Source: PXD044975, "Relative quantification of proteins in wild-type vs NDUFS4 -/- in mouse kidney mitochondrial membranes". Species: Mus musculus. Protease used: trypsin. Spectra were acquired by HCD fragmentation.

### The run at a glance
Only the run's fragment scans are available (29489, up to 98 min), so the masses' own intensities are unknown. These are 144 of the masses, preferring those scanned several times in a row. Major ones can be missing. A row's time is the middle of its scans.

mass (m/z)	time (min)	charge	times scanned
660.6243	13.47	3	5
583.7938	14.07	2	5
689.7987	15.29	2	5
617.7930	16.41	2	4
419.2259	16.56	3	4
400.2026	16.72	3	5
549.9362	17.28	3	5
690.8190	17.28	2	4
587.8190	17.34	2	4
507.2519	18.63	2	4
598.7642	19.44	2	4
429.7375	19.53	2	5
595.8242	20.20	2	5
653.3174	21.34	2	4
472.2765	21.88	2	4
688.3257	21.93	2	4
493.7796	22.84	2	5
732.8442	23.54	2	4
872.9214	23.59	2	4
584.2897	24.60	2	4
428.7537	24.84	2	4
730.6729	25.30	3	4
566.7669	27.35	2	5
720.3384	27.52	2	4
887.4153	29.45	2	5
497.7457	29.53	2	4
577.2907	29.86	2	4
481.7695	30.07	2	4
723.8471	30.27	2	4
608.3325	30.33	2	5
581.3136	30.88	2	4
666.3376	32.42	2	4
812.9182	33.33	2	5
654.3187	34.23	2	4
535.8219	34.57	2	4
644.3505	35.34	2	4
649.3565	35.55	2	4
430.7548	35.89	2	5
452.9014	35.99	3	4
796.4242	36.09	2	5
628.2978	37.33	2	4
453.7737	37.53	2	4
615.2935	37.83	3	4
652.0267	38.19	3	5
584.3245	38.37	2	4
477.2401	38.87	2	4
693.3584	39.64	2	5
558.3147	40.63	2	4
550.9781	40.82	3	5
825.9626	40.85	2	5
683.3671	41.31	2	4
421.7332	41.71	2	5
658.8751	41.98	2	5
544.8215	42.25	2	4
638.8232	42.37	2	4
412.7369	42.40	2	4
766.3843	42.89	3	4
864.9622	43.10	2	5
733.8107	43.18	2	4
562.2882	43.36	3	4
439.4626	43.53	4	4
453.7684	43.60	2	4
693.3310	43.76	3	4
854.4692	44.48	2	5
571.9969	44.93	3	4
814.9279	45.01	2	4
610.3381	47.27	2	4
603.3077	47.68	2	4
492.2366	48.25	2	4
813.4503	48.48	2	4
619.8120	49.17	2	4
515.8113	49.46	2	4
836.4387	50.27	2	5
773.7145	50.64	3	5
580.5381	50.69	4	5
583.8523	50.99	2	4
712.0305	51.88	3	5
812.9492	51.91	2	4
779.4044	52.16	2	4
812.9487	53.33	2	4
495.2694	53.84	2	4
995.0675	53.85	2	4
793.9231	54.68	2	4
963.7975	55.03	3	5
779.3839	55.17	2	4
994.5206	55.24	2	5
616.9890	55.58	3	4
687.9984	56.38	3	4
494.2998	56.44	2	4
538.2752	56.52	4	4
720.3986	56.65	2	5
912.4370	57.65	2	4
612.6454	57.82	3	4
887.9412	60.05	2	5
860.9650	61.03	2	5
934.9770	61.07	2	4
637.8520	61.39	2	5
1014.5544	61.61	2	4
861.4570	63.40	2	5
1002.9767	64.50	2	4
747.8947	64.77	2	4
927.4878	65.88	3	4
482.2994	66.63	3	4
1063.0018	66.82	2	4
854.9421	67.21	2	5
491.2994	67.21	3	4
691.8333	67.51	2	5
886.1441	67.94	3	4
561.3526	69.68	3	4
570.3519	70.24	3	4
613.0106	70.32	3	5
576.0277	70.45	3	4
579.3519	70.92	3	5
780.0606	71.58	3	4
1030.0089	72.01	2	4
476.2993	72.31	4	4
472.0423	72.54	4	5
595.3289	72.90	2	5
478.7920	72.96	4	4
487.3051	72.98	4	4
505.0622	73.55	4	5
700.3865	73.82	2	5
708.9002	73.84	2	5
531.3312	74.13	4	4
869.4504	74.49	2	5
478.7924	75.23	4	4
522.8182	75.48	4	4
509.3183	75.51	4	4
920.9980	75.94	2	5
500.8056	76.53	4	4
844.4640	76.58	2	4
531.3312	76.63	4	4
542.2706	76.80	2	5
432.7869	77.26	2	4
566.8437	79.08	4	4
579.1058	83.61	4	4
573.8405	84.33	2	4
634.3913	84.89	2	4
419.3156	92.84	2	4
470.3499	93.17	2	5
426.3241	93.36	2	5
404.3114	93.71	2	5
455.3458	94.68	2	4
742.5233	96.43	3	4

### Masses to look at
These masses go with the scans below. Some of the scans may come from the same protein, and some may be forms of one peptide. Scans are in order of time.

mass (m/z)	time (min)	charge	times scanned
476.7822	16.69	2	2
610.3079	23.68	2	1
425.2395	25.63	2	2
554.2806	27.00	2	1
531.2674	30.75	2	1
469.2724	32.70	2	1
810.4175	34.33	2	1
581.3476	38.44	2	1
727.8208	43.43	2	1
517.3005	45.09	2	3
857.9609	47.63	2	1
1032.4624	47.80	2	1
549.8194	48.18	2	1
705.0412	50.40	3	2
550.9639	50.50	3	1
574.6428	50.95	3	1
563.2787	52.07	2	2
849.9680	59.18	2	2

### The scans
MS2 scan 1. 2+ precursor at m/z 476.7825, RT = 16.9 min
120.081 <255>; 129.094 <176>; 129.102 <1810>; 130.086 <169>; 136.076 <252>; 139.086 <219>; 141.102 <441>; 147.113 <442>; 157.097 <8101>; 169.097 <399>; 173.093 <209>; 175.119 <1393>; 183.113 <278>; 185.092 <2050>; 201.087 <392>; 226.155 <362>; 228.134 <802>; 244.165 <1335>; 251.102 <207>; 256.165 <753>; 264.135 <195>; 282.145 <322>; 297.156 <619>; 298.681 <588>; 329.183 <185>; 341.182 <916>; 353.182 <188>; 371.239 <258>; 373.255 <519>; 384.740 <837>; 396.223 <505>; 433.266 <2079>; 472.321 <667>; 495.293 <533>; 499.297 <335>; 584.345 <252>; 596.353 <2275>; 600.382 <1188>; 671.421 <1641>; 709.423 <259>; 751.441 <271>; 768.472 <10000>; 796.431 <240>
Interpreted peaks:
768.472 y8
157.097 a2
433.266 y9^2+
185.092 b2
671.421 y7
175.119 y1
600.382 y6
384.740 y8^2+
141.102 int(PA-28)
169.097 int(PA)
282.145 b3
751.441 y8-17
264.135 b3-18
353.182 b4
Peptide: SPPAAAAVLR, 35%

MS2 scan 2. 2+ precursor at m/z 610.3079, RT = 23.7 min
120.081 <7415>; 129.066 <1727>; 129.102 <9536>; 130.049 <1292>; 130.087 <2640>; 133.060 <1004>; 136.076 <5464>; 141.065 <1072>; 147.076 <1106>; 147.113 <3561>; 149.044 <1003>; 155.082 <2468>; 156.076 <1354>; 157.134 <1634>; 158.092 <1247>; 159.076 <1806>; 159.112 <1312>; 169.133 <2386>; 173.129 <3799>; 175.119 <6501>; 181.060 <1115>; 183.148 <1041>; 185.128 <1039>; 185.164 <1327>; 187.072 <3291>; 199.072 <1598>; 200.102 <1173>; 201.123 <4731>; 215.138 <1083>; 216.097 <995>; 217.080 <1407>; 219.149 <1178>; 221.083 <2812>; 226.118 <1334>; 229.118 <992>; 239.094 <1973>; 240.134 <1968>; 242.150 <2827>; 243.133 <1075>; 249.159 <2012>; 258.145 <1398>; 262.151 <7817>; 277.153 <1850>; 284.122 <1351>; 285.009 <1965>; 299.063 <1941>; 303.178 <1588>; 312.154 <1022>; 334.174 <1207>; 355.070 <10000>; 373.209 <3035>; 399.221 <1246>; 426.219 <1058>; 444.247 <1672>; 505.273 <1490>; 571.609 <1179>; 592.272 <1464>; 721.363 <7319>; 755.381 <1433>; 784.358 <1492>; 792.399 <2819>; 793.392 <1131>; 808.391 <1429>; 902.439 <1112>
Interpreted peaks:
721.363 y6
175.119 y1
136.076 immonium Y
187.072 b2
792.399 y7
159.076 a2
303.178 y2
226.118 int(APG)
158.092 y1-17
Peptide: GELQAPGTYQR, 99%

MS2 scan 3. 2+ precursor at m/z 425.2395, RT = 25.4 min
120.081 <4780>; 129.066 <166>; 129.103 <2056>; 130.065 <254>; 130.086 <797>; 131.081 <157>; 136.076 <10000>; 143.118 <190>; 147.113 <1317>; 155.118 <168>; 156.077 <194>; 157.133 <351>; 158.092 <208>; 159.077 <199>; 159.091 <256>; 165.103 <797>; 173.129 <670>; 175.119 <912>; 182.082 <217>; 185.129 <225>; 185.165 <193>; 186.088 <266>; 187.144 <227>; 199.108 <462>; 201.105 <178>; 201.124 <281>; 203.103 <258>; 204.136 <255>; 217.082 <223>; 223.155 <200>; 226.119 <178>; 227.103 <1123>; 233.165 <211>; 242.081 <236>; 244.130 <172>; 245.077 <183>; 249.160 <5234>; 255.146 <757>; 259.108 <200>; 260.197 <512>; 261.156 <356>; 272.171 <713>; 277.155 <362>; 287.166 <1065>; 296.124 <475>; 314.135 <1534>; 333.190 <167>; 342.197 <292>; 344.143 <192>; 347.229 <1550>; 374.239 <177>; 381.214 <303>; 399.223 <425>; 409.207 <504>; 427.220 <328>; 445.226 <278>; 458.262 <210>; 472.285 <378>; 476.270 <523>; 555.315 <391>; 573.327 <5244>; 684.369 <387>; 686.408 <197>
Interpreted peaks:
136.076 immonium Y
573.327 y5
249.160 a2
129.103 y1-18
347.229 y3
314.135 int(PES)
147.113 y1
227.103 int(PE)
287.166 y5^2+
130.086 y1-17
173.129 int(SL-28)
476.270 y4
260.197 y2
296.124 int(PES-18)
199.108 int(PE-28)
555.315 y5-18
277.155 b2
427.220 int(LPES)
201.124 int(SL)
217.082 int(ES)
458.262 y4-18
686.408 y6
Peptide: YLPESLK, 99%

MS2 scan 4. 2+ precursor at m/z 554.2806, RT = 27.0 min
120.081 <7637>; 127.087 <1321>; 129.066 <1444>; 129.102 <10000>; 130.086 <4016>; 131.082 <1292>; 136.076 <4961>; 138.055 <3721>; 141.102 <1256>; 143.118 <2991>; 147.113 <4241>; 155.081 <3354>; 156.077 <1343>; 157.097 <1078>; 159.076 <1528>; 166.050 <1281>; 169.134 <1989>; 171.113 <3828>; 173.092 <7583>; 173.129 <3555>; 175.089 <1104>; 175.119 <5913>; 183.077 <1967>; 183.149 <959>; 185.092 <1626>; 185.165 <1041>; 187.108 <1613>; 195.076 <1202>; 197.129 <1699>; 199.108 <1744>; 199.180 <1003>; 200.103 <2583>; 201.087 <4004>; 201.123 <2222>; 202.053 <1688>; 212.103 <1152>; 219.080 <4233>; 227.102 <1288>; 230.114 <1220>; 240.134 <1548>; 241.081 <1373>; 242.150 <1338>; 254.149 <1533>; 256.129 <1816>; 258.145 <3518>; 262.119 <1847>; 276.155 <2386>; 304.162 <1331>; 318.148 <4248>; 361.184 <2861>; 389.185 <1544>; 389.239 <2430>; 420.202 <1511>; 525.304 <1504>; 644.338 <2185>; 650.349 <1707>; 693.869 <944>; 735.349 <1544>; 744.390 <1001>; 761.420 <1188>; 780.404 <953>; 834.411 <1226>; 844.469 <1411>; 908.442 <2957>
Interpreted peaks:
129.102 y1-18
147.113 y1
130.086 y1-17
258.145 y2-18
200.103 b2
389.239 y3
276.155 y2
183.077 b2-17
761.420 y6
744.390 y6-17
Peptide: AQM[Oxidation]LQMLEK, 98%

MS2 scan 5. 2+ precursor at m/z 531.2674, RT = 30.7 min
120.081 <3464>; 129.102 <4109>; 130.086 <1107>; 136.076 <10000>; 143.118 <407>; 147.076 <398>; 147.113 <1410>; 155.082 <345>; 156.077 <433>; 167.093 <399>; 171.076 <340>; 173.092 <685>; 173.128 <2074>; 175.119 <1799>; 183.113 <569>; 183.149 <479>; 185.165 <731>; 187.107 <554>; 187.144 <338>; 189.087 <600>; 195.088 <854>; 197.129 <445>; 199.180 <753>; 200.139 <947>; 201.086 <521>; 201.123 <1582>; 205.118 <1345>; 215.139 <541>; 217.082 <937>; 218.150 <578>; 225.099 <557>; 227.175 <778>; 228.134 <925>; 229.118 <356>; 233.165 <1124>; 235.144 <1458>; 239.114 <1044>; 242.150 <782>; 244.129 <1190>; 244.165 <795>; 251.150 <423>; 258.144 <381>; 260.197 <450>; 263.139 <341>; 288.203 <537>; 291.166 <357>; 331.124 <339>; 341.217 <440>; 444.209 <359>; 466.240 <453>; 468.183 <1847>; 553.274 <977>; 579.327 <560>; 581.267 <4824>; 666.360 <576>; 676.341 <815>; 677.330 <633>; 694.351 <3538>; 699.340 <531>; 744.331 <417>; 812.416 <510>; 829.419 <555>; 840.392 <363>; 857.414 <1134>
Interpreted peaks:
136.076 immonium Y
581.267 b5
694.351 b6
468.183 b4
205.118 y2
857.414 b7
553.274 a5
676.341 b6-18
677.330 b6-17
666.360 a6
225.099 b2
829.419 a7
187.107 y2-18
341.217 int(NIL)
840.392 b7-17
444.209 int(SENI)
331.124 int(SEN)
Peptide: HSENILYVS, 98%

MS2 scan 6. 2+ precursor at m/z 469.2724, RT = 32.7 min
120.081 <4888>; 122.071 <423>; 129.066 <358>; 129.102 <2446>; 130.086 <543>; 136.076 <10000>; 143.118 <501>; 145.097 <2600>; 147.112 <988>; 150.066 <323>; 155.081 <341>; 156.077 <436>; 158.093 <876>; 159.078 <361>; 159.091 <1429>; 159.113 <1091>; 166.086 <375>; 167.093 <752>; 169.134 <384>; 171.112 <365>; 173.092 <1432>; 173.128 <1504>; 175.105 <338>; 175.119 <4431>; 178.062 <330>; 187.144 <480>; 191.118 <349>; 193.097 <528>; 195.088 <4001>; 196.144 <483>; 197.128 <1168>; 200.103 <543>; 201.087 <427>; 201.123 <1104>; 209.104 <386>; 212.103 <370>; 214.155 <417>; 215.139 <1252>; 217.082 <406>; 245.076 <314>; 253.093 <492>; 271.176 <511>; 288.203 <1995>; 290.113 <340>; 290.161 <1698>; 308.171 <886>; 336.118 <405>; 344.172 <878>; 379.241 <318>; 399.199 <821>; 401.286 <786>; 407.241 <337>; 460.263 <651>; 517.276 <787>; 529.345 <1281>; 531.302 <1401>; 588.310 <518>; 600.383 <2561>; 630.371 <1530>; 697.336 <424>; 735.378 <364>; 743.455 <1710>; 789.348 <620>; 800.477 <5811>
Interpreted peaks:
800.477 y7
175.119 y1
195.088 b2
743.455 y6
290.161 b3-18
630.371 y5
159.091 immonium W
531.302 y4
308.171 b3
344.172 y2-17
158.093 y1-17
167.093 a2
460.263 parent-18^2+
407.241 b4
Peptide: HGLVGLWR, 99%
Likely co-fragmented peptide: DGYAQILR, 2+, precursor 468.25. Ions: y2 288.203, b3 336.118, y3 401.286, y4 529.345, y5 600.383

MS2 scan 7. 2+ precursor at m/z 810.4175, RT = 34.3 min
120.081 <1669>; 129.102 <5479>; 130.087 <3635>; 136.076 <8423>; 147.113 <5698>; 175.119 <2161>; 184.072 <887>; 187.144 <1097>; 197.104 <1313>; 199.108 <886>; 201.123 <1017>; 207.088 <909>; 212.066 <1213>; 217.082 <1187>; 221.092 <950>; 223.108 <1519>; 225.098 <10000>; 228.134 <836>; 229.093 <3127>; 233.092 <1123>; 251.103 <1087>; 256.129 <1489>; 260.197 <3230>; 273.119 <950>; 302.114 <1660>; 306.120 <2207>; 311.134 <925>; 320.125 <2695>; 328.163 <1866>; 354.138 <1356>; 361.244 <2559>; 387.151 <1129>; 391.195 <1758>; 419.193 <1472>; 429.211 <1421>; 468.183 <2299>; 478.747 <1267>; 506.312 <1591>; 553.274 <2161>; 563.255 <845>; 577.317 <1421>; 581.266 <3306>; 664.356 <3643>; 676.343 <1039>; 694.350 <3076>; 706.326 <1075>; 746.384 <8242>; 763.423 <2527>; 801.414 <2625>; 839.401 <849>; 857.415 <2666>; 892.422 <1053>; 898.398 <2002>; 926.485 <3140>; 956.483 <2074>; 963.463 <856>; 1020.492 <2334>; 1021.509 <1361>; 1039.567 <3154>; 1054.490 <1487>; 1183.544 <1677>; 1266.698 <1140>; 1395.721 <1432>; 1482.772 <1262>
Compared with scan 5, this peptide measures about 558.30 Da heavier. Shared peaks include scan 5's b2, b4, b5, b6 and b7. Moved by the same mass: that scan's y2 to 763.423 (y7 here).
Interpreted peaks:
225.098 b2
136.076 immonium Y
746.384 y7-17
147.113 y1
129.102 y1-18
664.356 y6
130.087 y1-17
581.266 b5
260.197 y2
1039.567 y9
926.485 y8
694.350 b6
857.415 b7
801.414 parent-18^2+
361.244 y3
763.423 y7
468.183 b4
553.274 a5
956.483 b8
1395.721 y12
429.211 b7^2+
577.317 y5
354.138 b3
197.104 a2
478.747 b8^2+
1482.772 y13
217.082 int(SE)
1266.698 y11
676.343 b6-18
207.088 b2-18
839.401 b7-18
563.255 b5-18
228.134 int(NI)
Peptide: HSENILYVSSETIK, 99%
Likely co-fragmented peptide: YSSVYGASVSDEDLK, 2+, precursor 810.38. Ions: b2 251.103, y6 706.326, y8 892.422, y9 963.463, y11 1183.544

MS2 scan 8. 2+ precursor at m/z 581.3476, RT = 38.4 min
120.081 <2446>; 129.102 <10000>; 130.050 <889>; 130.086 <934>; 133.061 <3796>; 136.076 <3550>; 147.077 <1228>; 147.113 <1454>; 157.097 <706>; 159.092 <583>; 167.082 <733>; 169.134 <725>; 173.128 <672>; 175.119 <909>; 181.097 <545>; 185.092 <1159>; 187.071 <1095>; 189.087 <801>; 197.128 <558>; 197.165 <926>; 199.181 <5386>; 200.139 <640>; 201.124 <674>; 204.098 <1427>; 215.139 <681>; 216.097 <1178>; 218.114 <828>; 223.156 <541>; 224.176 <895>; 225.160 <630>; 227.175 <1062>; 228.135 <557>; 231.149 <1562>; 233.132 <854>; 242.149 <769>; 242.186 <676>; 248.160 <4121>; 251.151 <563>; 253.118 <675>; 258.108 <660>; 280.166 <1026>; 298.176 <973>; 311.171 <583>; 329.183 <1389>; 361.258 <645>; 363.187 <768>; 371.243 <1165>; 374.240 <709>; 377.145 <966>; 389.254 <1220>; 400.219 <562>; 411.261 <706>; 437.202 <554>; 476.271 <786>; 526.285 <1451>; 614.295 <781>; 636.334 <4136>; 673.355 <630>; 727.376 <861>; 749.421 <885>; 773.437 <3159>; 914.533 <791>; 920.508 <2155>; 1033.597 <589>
Interpreted peaks:
129.102 y1-18
248.160 y2
773.437 y7
120.081 immonium F
920.508 y8
147.113 y1
526.285 int(PSLLD)
389.254 b3
371.243 b3-18
280.166 int(PSL-18)
298.176 int(PSL)
130.086 y1-17
224.176 b2-18
914.533 b8
476.271 y4
363.187 y3
411.261 int(PSLL)
242.186 b2
361.258 a3
225.160 b2-17
1033.597 y9
Peptide: KLFPSLLDTK, 99%

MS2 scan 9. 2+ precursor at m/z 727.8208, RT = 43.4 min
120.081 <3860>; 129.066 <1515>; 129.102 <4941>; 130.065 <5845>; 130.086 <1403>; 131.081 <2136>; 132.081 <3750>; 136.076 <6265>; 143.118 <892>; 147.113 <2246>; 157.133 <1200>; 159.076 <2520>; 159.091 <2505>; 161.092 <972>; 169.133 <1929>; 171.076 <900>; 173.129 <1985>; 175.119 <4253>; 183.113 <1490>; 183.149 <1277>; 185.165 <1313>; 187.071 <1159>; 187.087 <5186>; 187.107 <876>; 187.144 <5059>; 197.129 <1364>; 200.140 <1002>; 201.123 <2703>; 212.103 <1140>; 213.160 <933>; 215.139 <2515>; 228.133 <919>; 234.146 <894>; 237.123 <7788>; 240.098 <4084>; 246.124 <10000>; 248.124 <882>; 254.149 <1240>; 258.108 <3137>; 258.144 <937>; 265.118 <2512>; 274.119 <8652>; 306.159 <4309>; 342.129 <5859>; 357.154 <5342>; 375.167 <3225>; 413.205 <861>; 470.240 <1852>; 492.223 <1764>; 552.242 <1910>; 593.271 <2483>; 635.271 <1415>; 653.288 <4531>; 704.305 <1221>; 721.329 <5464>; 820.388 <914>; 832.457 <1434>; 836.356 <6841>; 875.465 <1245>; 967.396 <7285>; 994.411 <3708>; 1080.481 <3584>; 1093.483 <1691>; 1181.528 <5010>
Interpreted peaks:
246.124 a2
274.119 b2
967.396 y8
836.356 y7
721.329 y6
357.154 b3-18
1181.528 y10
306.159 y2
175.119 y1
1080.481 y9
375.167 b3
159.091 immonium W
593.271 y5
470.240 b4-18
492.223 y4
704.305 y6-17
Peptide: SWTLMDQTGEMR, 99%

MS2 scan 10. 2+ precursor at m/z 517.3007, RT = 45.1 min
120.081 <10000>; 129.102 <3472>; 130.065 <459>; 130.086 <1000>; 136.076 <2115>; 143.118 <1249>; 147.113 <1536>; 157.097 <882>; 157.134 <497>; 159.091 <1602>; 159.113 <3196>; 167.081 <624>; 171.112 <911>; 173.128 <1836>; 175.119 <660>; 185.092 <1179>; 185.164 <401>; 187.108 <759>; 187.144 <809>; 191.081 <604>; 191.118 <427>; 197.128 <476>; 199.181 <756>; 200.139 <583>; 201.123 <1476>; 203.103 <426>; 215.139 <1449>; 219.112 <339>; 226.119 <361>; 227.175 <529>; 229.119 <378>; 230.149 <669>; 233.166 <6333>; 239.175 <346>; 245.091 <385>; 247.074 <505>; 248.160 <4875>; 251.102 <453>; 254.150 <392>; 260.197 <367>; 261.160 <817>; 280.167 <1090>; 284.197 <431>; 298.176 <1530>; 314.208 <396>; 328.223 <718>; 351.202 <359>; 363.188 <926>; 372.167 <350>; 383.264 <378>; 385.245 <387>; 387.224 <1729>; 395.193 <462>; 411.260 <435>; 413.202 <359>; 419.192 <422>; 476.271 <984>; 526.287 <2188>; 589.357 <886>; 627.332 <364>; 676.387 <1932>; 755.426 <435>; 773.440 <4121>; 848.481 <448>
Against scan 8, this peptide measures about 128.09 Da lighter. Recurring here: that scan's y1, y2, y3, y4 and y7. Shifted by that mass: scan 8's b3 to 261.160 (b2 here).
Interpreted peaks:
120.081 immonium F
233.166 a2
248.160 y2
773.440 y7
129.102 y1-18
526.287 int(PSLLD)
676.387 y6
173.128 int(SL-28)
387.224 y7^2+
147.113 y1
298.176 int(PSL)
201.123 int(SL)
185.092 int(PS)
280.167 int(PSL-18)
130.086 y1-17
476.271 y4
363.188 y3
589.357 y5
157.097 int(PS-28)
261.160 b2
199.181 int(LL-28)
230.149 y2-18
167.081 int(PS-18)
227.175 int(LL)
411.260 int(PSLL)
755.426 y7-18
314.208 int(SLL)
229.119 int(LD)
627.332 int(PSLLDT)
Peptide: LFPSLLDTK, 99%

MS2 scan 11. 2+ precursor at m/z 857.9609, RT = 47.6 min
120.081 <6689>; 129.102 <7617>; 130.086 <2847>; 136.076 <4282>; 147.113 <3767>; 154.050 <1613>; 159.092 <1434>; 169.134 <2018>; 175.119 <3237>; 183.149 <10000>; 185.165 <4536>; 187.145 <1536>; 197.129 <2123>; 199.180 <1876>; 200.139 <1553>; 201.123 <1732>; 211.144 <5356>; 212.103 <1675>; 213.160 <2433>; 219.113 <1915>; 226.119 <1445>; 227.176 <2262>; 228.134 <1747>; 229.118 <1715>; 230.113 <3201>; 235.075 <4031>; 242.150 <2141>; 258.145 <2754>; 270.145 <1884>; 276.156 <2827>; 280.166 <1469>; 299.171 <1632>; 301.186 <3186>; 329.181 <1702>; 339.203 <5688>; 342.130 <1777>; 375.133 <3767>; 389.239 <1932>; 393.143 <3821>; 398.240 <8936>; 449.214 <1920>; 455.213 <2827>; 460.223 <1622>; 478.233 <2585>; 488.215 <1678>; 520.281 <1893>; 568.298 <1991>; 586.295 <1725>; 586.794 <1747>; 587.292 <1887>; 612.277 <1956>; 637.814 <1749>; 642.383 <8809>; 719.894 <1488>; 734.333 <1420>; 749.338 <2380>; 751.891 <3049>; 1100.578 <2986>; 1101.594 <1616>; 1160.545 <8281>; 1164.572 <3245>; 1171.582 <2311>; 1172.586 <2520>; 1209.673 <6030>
Compared with scan 4, the neutral mass is about 607.36 Da heavier. Recurring here: that scan's y1, y2 and y3.
Interpreted peaks:
129.102 y1-18
185.165 a2
147.113 y1
1164.572 y10
751.891 y13^2+
1100.578 y10-64
130.086 y1-17
276.156 y2
258.145 y2-18
213.160 b2
389.239 y3
520.281 y4
637.814 y11-18^2+
719.894 y13-64^2+
Peptide: IVPLQGAQM[Oxidation]LQMLEK, 90%

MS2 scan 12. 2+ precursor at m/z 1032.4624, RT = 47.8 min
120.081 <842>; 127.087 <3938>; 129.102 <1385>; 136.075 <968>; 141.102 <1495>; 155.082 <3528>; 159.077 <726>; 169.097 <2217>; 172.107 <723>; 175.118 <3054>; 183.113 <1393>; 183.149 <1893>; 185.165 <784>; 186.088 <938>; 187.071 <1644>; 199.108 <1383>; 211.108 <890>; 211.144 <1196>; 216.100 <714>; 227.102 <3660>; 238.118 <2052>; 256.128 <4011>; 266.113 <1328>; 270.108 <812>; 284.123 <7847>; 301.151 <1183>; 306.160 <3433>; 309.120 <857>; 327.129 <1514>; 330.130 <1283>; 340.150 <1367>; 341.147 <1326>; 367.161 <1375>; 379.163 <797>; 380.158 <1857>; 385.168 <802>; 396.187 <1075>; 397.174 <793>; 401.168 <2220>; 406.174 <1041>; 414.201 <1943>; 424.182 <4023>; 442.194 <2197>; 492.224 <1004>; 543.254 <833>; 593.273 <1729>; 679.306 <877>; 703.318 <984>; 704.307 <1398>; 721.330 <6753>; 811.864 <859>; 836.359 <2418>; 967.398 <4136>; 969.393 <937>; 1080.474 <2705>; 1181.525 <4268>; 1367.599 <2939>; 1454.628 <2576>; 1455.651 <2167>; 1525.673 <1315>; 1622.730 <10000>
Against scan 9, this peptide measures about 609.28 Da heavier. The peaks in common include scan 9's y2, y4, y5, y6, y7, y8, y9 and y10.
Interpreted peaks:
1622.730 y14
284.123 b3
721.330 y6
1181.525 y10
967.398 y8
424.182 b5-18
256.128 a3
127.087 a2
227.102 int(PE)
155.082 b2
306.160 y2
175.118 y1
1367.599 y11
1080.474 y9
1454.628 y12
836.359 y7
169.097 int(PA)
442.194 b5
414.201 a5
593.273 y5
187.071 int(EG)
141.102 int(PA-28)
704.307 y6-17
199.108 int(TP)
266.113 b3-18
341.147 b4
1525.673 y13
492.224 y4
703.318 y6-18
679.306 b8-18
811.864 y14^2+
543.254 int(PASWT)
159.077 int(GT)
Peptide: GPEGTPASWTLMDQTGEMR, 99%

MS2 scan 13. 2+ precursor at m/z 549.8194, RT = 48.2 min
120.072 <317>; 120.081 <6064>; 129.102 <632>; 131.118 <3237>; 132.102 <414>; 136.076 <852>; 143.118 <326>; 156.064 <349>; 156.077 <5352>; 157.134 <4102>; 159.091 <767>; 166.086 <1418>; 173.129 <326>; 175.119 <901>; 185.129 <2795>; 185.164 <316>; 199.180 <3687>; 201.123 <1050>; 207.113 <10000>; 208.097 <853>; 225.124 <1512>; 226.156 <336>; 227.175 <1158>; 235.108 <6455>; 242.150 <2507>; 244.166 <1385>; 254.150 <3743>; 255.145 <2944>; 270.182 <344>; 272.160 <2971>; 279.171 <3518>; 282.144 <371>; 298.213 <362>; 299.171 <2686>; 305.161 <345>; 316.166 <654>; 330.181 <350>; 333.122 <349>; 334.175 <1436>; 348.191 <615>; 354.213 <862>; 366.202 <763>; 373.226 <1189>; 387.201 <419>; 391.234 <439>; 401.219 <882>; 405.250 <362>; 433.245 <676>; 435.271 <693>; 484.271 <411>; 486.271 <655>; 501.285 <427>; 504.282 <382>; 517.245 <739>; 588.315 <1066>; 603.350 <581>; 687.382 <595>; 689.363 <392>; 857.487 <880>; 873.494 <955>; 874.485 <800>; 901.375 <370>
Interpreted peaks:
120.081 immonium F
156.077 y1
255.145 y2
299.171 b3
242.150 b2
225.124 b2-17
334.175 int(VSF)
588.315 y5
857.487 y8
354.213 y3
433.245 int(VSFV)
316.166 int(VSF-18)
687.382 y6
501.285 y4
484.271 y9-18^2+
282.144 b3-17
270.182 int(GLV)
Peptide: LQGLVSFVVH, 99%

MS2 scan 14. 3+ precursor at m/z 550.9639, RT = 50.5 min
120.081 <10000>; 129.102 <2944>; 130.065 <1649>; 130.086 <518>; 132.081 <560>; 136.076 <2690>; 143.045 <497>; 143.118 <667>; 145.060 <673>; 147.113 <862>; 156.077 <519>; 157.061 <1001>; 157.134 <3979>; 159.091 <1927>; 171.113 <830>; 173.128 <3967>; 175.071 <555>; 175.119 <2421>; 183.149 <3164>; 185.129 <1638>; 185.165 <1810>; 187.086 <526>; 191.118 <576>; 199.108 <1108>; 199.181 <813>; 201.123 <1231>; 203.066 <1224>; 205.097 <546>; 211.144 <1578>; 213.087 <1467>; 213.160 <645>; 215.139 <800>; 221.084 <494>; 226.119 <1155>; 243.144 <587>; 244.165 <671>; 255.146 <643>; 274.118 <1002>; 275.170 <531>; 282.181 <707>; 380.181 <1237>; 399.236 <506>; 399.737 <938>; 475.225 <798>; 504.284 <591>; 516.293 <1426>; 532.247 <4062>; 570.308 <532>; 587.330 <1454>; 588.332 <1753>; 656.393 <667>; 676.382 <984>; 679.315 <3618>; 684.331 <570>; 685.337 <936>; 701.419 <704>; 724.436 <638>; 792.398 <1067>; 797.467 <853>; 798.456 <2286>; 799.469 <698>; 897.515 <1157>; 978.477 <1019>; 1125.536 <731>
Interpreted peaks:
120.081 immonium F
532.247 y5
157.134 a2
679.315 y6
175.119 y1
159.091 immonium W
185.129 b2
792.398 y7
978.477 y8
475.225 y4
1125.536 y9
Peptide: ALVNKFWLFGGNER, 99%

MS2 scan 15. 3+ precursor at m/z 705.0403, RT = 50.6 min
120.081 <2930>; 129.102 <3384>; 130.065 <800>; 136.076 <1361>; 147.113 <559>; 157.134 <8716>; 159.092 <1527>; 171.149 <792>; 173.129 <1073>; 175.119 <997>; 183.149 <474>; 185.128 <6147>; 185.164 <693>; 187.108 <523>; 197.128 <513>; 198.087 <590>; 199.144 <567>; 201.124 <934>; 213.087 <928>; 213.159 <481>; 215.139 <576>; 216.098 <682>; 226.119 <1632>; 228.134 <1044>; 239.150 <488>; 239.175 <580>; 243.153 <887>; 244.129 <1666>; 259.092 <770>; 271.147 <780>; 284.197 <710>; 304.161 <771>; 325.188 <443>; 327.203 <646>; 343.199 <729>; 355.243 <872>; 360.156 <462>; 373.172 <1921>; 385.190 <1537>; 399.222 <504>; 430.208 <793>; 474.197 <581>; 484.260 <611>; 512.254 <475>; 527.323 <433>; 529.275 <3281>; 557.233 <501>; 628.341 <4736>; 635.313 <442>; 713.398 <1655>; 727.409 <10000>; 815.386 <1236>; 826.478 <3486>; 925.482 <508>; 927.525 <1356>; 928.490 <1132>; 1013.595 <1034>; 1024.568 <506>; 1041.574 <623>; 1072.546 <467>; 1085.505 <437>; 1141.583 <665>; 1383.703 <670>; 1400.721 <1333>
Interpreted peaks:
727.409 y6
157.134 a2
185.128 b2
628.341 y5
826.478 y7
529.275 y4
120.081 immonium F
373.172 y3
244.129 int(DK)
713.398 b6
226.119 int(PQ)
159.092 immonium W
927.525 y8
1400.721 y12
173.129 int(TV-28)
201.124 int(TV)
213.087 int(PD)
355.243 int(VVR)
430.208 int(DKW)
171.149 int(VV-28)
259.092 y2-17
343.199 int(VDK)
284.197 b3
185.164 int(LV-28)
216.098 int(NT)
1041.574 y9
198.087 int(NT-18)
474.197 int(PDFN)
199.144 int(VV)
925.482 b8
399.222 b4
213.159 int(LV)
1072.546 b9
360.156 int(PDF)
635.313 b11-18^2+
527.323 b5
Peptide: ALVDKWPDFNTVVVRPQE, 99%

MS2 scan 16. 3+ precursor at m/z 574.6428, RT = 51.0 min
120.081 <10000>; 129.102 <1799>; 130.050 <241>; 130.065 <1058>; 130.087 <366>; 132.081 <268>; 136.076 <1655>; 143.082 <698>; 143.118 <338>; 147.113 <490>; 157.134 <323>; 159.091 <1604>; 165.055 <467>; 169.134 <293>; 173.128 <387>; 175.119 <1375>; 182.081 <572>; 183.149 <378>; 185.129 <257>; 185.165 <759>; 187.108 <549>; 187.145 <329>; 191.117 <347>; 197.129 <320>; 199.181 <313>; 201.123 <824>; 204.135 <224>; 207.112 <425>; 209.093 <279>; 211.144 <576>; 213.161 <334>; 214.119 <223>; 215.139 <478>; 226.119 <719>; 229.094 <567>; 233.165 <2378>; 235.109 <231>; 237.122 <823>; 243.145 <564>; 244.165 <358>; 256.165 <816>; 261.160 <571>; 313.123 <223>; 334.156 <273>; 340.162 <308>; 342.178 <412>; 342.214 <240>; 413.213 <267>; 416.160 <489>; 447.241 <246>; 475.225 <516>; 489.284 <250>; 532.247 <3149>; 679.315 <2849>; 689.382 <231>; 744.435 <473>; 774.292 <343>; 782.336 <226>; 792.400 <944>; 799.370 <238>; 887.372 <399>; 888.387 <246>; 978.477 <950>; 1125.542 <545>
Relative to scan 14, this peptide measures about 71.04 Da heavier. The peaks in common include that scan's y1, y4, y5, y6, y7, y8 and y9. Shifted by that mass: that scan's b2 to 256.165 (b3 here).
Interpreted peaks:
120.081 immonium F
532.247 y5
679.315 y6
233.165 int(LF-28)
159.091 immonium W
175.119 y1
978.477 y8
792.400 y7
256.165 b3
185.165 int(LV-28)
143.082 b2
261.160 int(LF)
229.094 int(GGN)
243.145 int(NK)
1125.542 y9
475.225 y4
744.435 b7
213.161 int(LV)
157.134 int(AL-28)
340.162 y6^2+
334.156 int(FW)
185.129 int(AL)
489.284 int(VNKF)
447.241 int(FWL)
342.214 int(VNK)
214.119 int(VN)
Peptide: AALVNKFWLFGGNER, 99%

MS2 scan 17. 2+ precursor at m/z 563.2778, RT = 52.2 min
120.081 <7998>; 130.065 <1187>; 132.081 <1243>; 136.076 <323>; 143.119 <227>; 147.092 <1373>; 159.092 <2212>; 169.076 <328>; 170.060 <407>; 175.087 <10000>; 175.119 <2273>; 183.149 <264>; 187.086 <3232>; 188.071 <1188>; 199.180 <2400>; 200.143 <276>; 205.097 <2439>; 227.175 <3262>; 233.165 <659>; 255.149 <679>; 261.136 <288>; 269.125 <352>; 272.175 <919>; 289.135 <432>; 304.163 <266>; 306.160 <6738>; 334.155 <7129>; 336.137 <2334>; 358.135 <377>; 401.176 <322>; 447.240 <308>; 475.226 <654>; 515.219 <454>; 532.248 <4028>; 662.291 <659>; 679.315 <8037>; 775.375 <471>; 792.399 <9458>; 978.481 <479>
Compared with scan 14, the neutral mass is about 525.33 Da lighter. The peaks in common include that scan's y1, y4, y5, y6, y7 and y8.
Interpreted peaks:
792.399 y7
679.315 y6
120.081 immonium F
334.155 b2
306.160 a2
532.248 y5
205.097 int(FG)
175.119 y1
159.092 immonium W
662.291 y6-17
475.226 y4
978.481 y8
775.375 y7-17
515.219 y5-17
358.135 int(GGNE)
401.176 y3-17
447.240 b3
304.163 y2
Peptide: FWLFGGNER, 99%

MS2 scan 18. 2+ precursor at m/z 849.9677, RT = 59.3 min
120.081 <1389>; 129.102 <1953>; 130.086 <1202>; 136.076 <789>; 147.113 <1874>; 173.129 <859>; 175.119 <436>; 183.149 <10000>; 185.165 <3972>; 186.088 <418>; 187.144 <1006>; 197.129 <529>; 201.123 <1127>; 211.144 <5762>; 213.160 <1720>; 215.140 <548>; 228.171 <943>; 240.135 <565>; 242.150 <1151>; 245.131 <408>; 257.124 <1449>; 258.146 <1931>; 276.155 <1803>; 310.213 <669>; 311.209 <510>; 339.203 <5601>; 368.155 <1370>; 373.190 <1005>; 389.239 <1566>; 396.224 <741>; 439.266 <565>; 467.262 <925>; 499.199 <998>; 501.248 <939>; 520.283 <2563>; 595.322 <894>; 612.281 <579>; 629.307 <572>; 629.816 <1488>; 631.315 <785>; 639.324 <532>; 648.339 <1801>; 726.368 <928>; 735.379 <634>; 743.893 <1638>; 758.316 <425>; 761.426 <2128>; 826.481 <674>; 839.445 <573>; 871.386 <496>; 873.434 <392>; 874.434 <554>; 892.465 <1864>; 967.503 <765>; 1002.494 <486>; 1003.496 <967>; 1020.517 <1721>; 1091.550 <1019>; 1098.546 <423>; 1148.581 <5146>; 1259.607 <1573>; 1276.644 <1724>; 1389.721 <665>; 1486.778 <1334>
Compared with scan 11, this peptide measures about 15.99 Da lighter. The peaks in common include that scan's b2, y1, y2, y3 and y4. Moved by the same mass, divided by the ion's charge: that scan's y10 to 1148.581, y13^2+ to 743.893.
Interpreted peaks:
183.149 int(PL-28)
211.144 int(PL)
339.203 int(PLQ)
1148.581 y10
185.165 a2
520.283 y4
761.426 y6
129.102 y1-18
258.146 y2-18
147.113 y1
892.465 y7
276.155 y2
648.339 y5
1276.644 y11
1020.517 y8
213.160 b2
743.893 y13^2+
1259.607 y11-17
389.239 y3
629.816 y11-18^2+
257.124 int(QGA)
1486.778 y13
130.086 y1-17
242.150 int(LQ)
1091.550 y9
373.190 int(QML)
1003.496 y8-17
501.248 int(QMLQ)
467.262 int(PLQGA)
595.322 int(PLQGAQ)
631.315 y5-17
396.224 int(PLQG)
310.213 b3
1389.721 y12
735.379 y13-17^2+
197.129 int(VP)
186.088 int(QG)
245.131 int(ML)
Peptide: IVPLQGAQMLQMLEK, 99%

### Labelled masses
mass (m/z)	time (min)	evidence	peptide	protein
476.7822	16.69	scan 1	SPPAAAAVLR (only a guess)	-
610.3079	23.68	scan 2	GELQAPGTYQR	Slc25a35
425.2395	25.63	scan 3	YLPESLK	Glyat (or a close relative)
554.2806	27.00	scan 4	AQM[Oxidation]LQMLEK	Glyat
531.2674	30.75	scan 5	HSENILYVS	Glyat
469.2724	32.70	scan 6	HGLVGLWR	Slc25a35
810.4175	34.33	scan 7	HSENILYVSSETIK	Glyat
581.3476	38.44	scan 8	KLFPSLLDTK	Glyat
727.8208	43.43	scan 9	SWTLMDQTGEMR	Glyat
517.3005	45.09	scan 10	LFPSLLDTK	Glyat
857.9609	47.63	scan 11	IVPLQGAQM[Oxidation]LQMLEK	Glyat
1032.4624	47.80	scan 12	GPEGTPASWTLMDQTGEMR	Glyat
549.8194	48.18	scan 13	LQGLVSFVVH	Glyat
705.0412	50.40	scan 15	ALVDKWPDFNTVVVRPQE	Glyat
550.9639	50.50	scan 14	ALVNKFWLFGGNER	Glyat
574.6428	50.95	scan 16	AALVNKFWLFGGNER	Glyat
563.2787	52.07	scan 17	FWLFGGNER	Glyat
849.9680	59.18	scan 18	IVPLQGAQMLQMLEK	Glyat

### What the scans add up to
- Scans 2 and 6: 2 peptides of Solute carrier family 25 member 35 (Slc25a35, Q5SWT3). These scans cover residues 31-41 and 160-167 of its 300 residues.
- Scans 3, 4, 5, 7, 8, 9, 10, 11, 12, 13, 14, 15, 16, 17 and 18: 14 peptides of Glycine N-acyltransferase (Glyat, Q91XE0). These scans cover residues 2-16, 21-27, 45-62, 128-151, 178-192, 211-229 and 239-248 of its 296 residues. 1 of the peptides could also come from a close relative.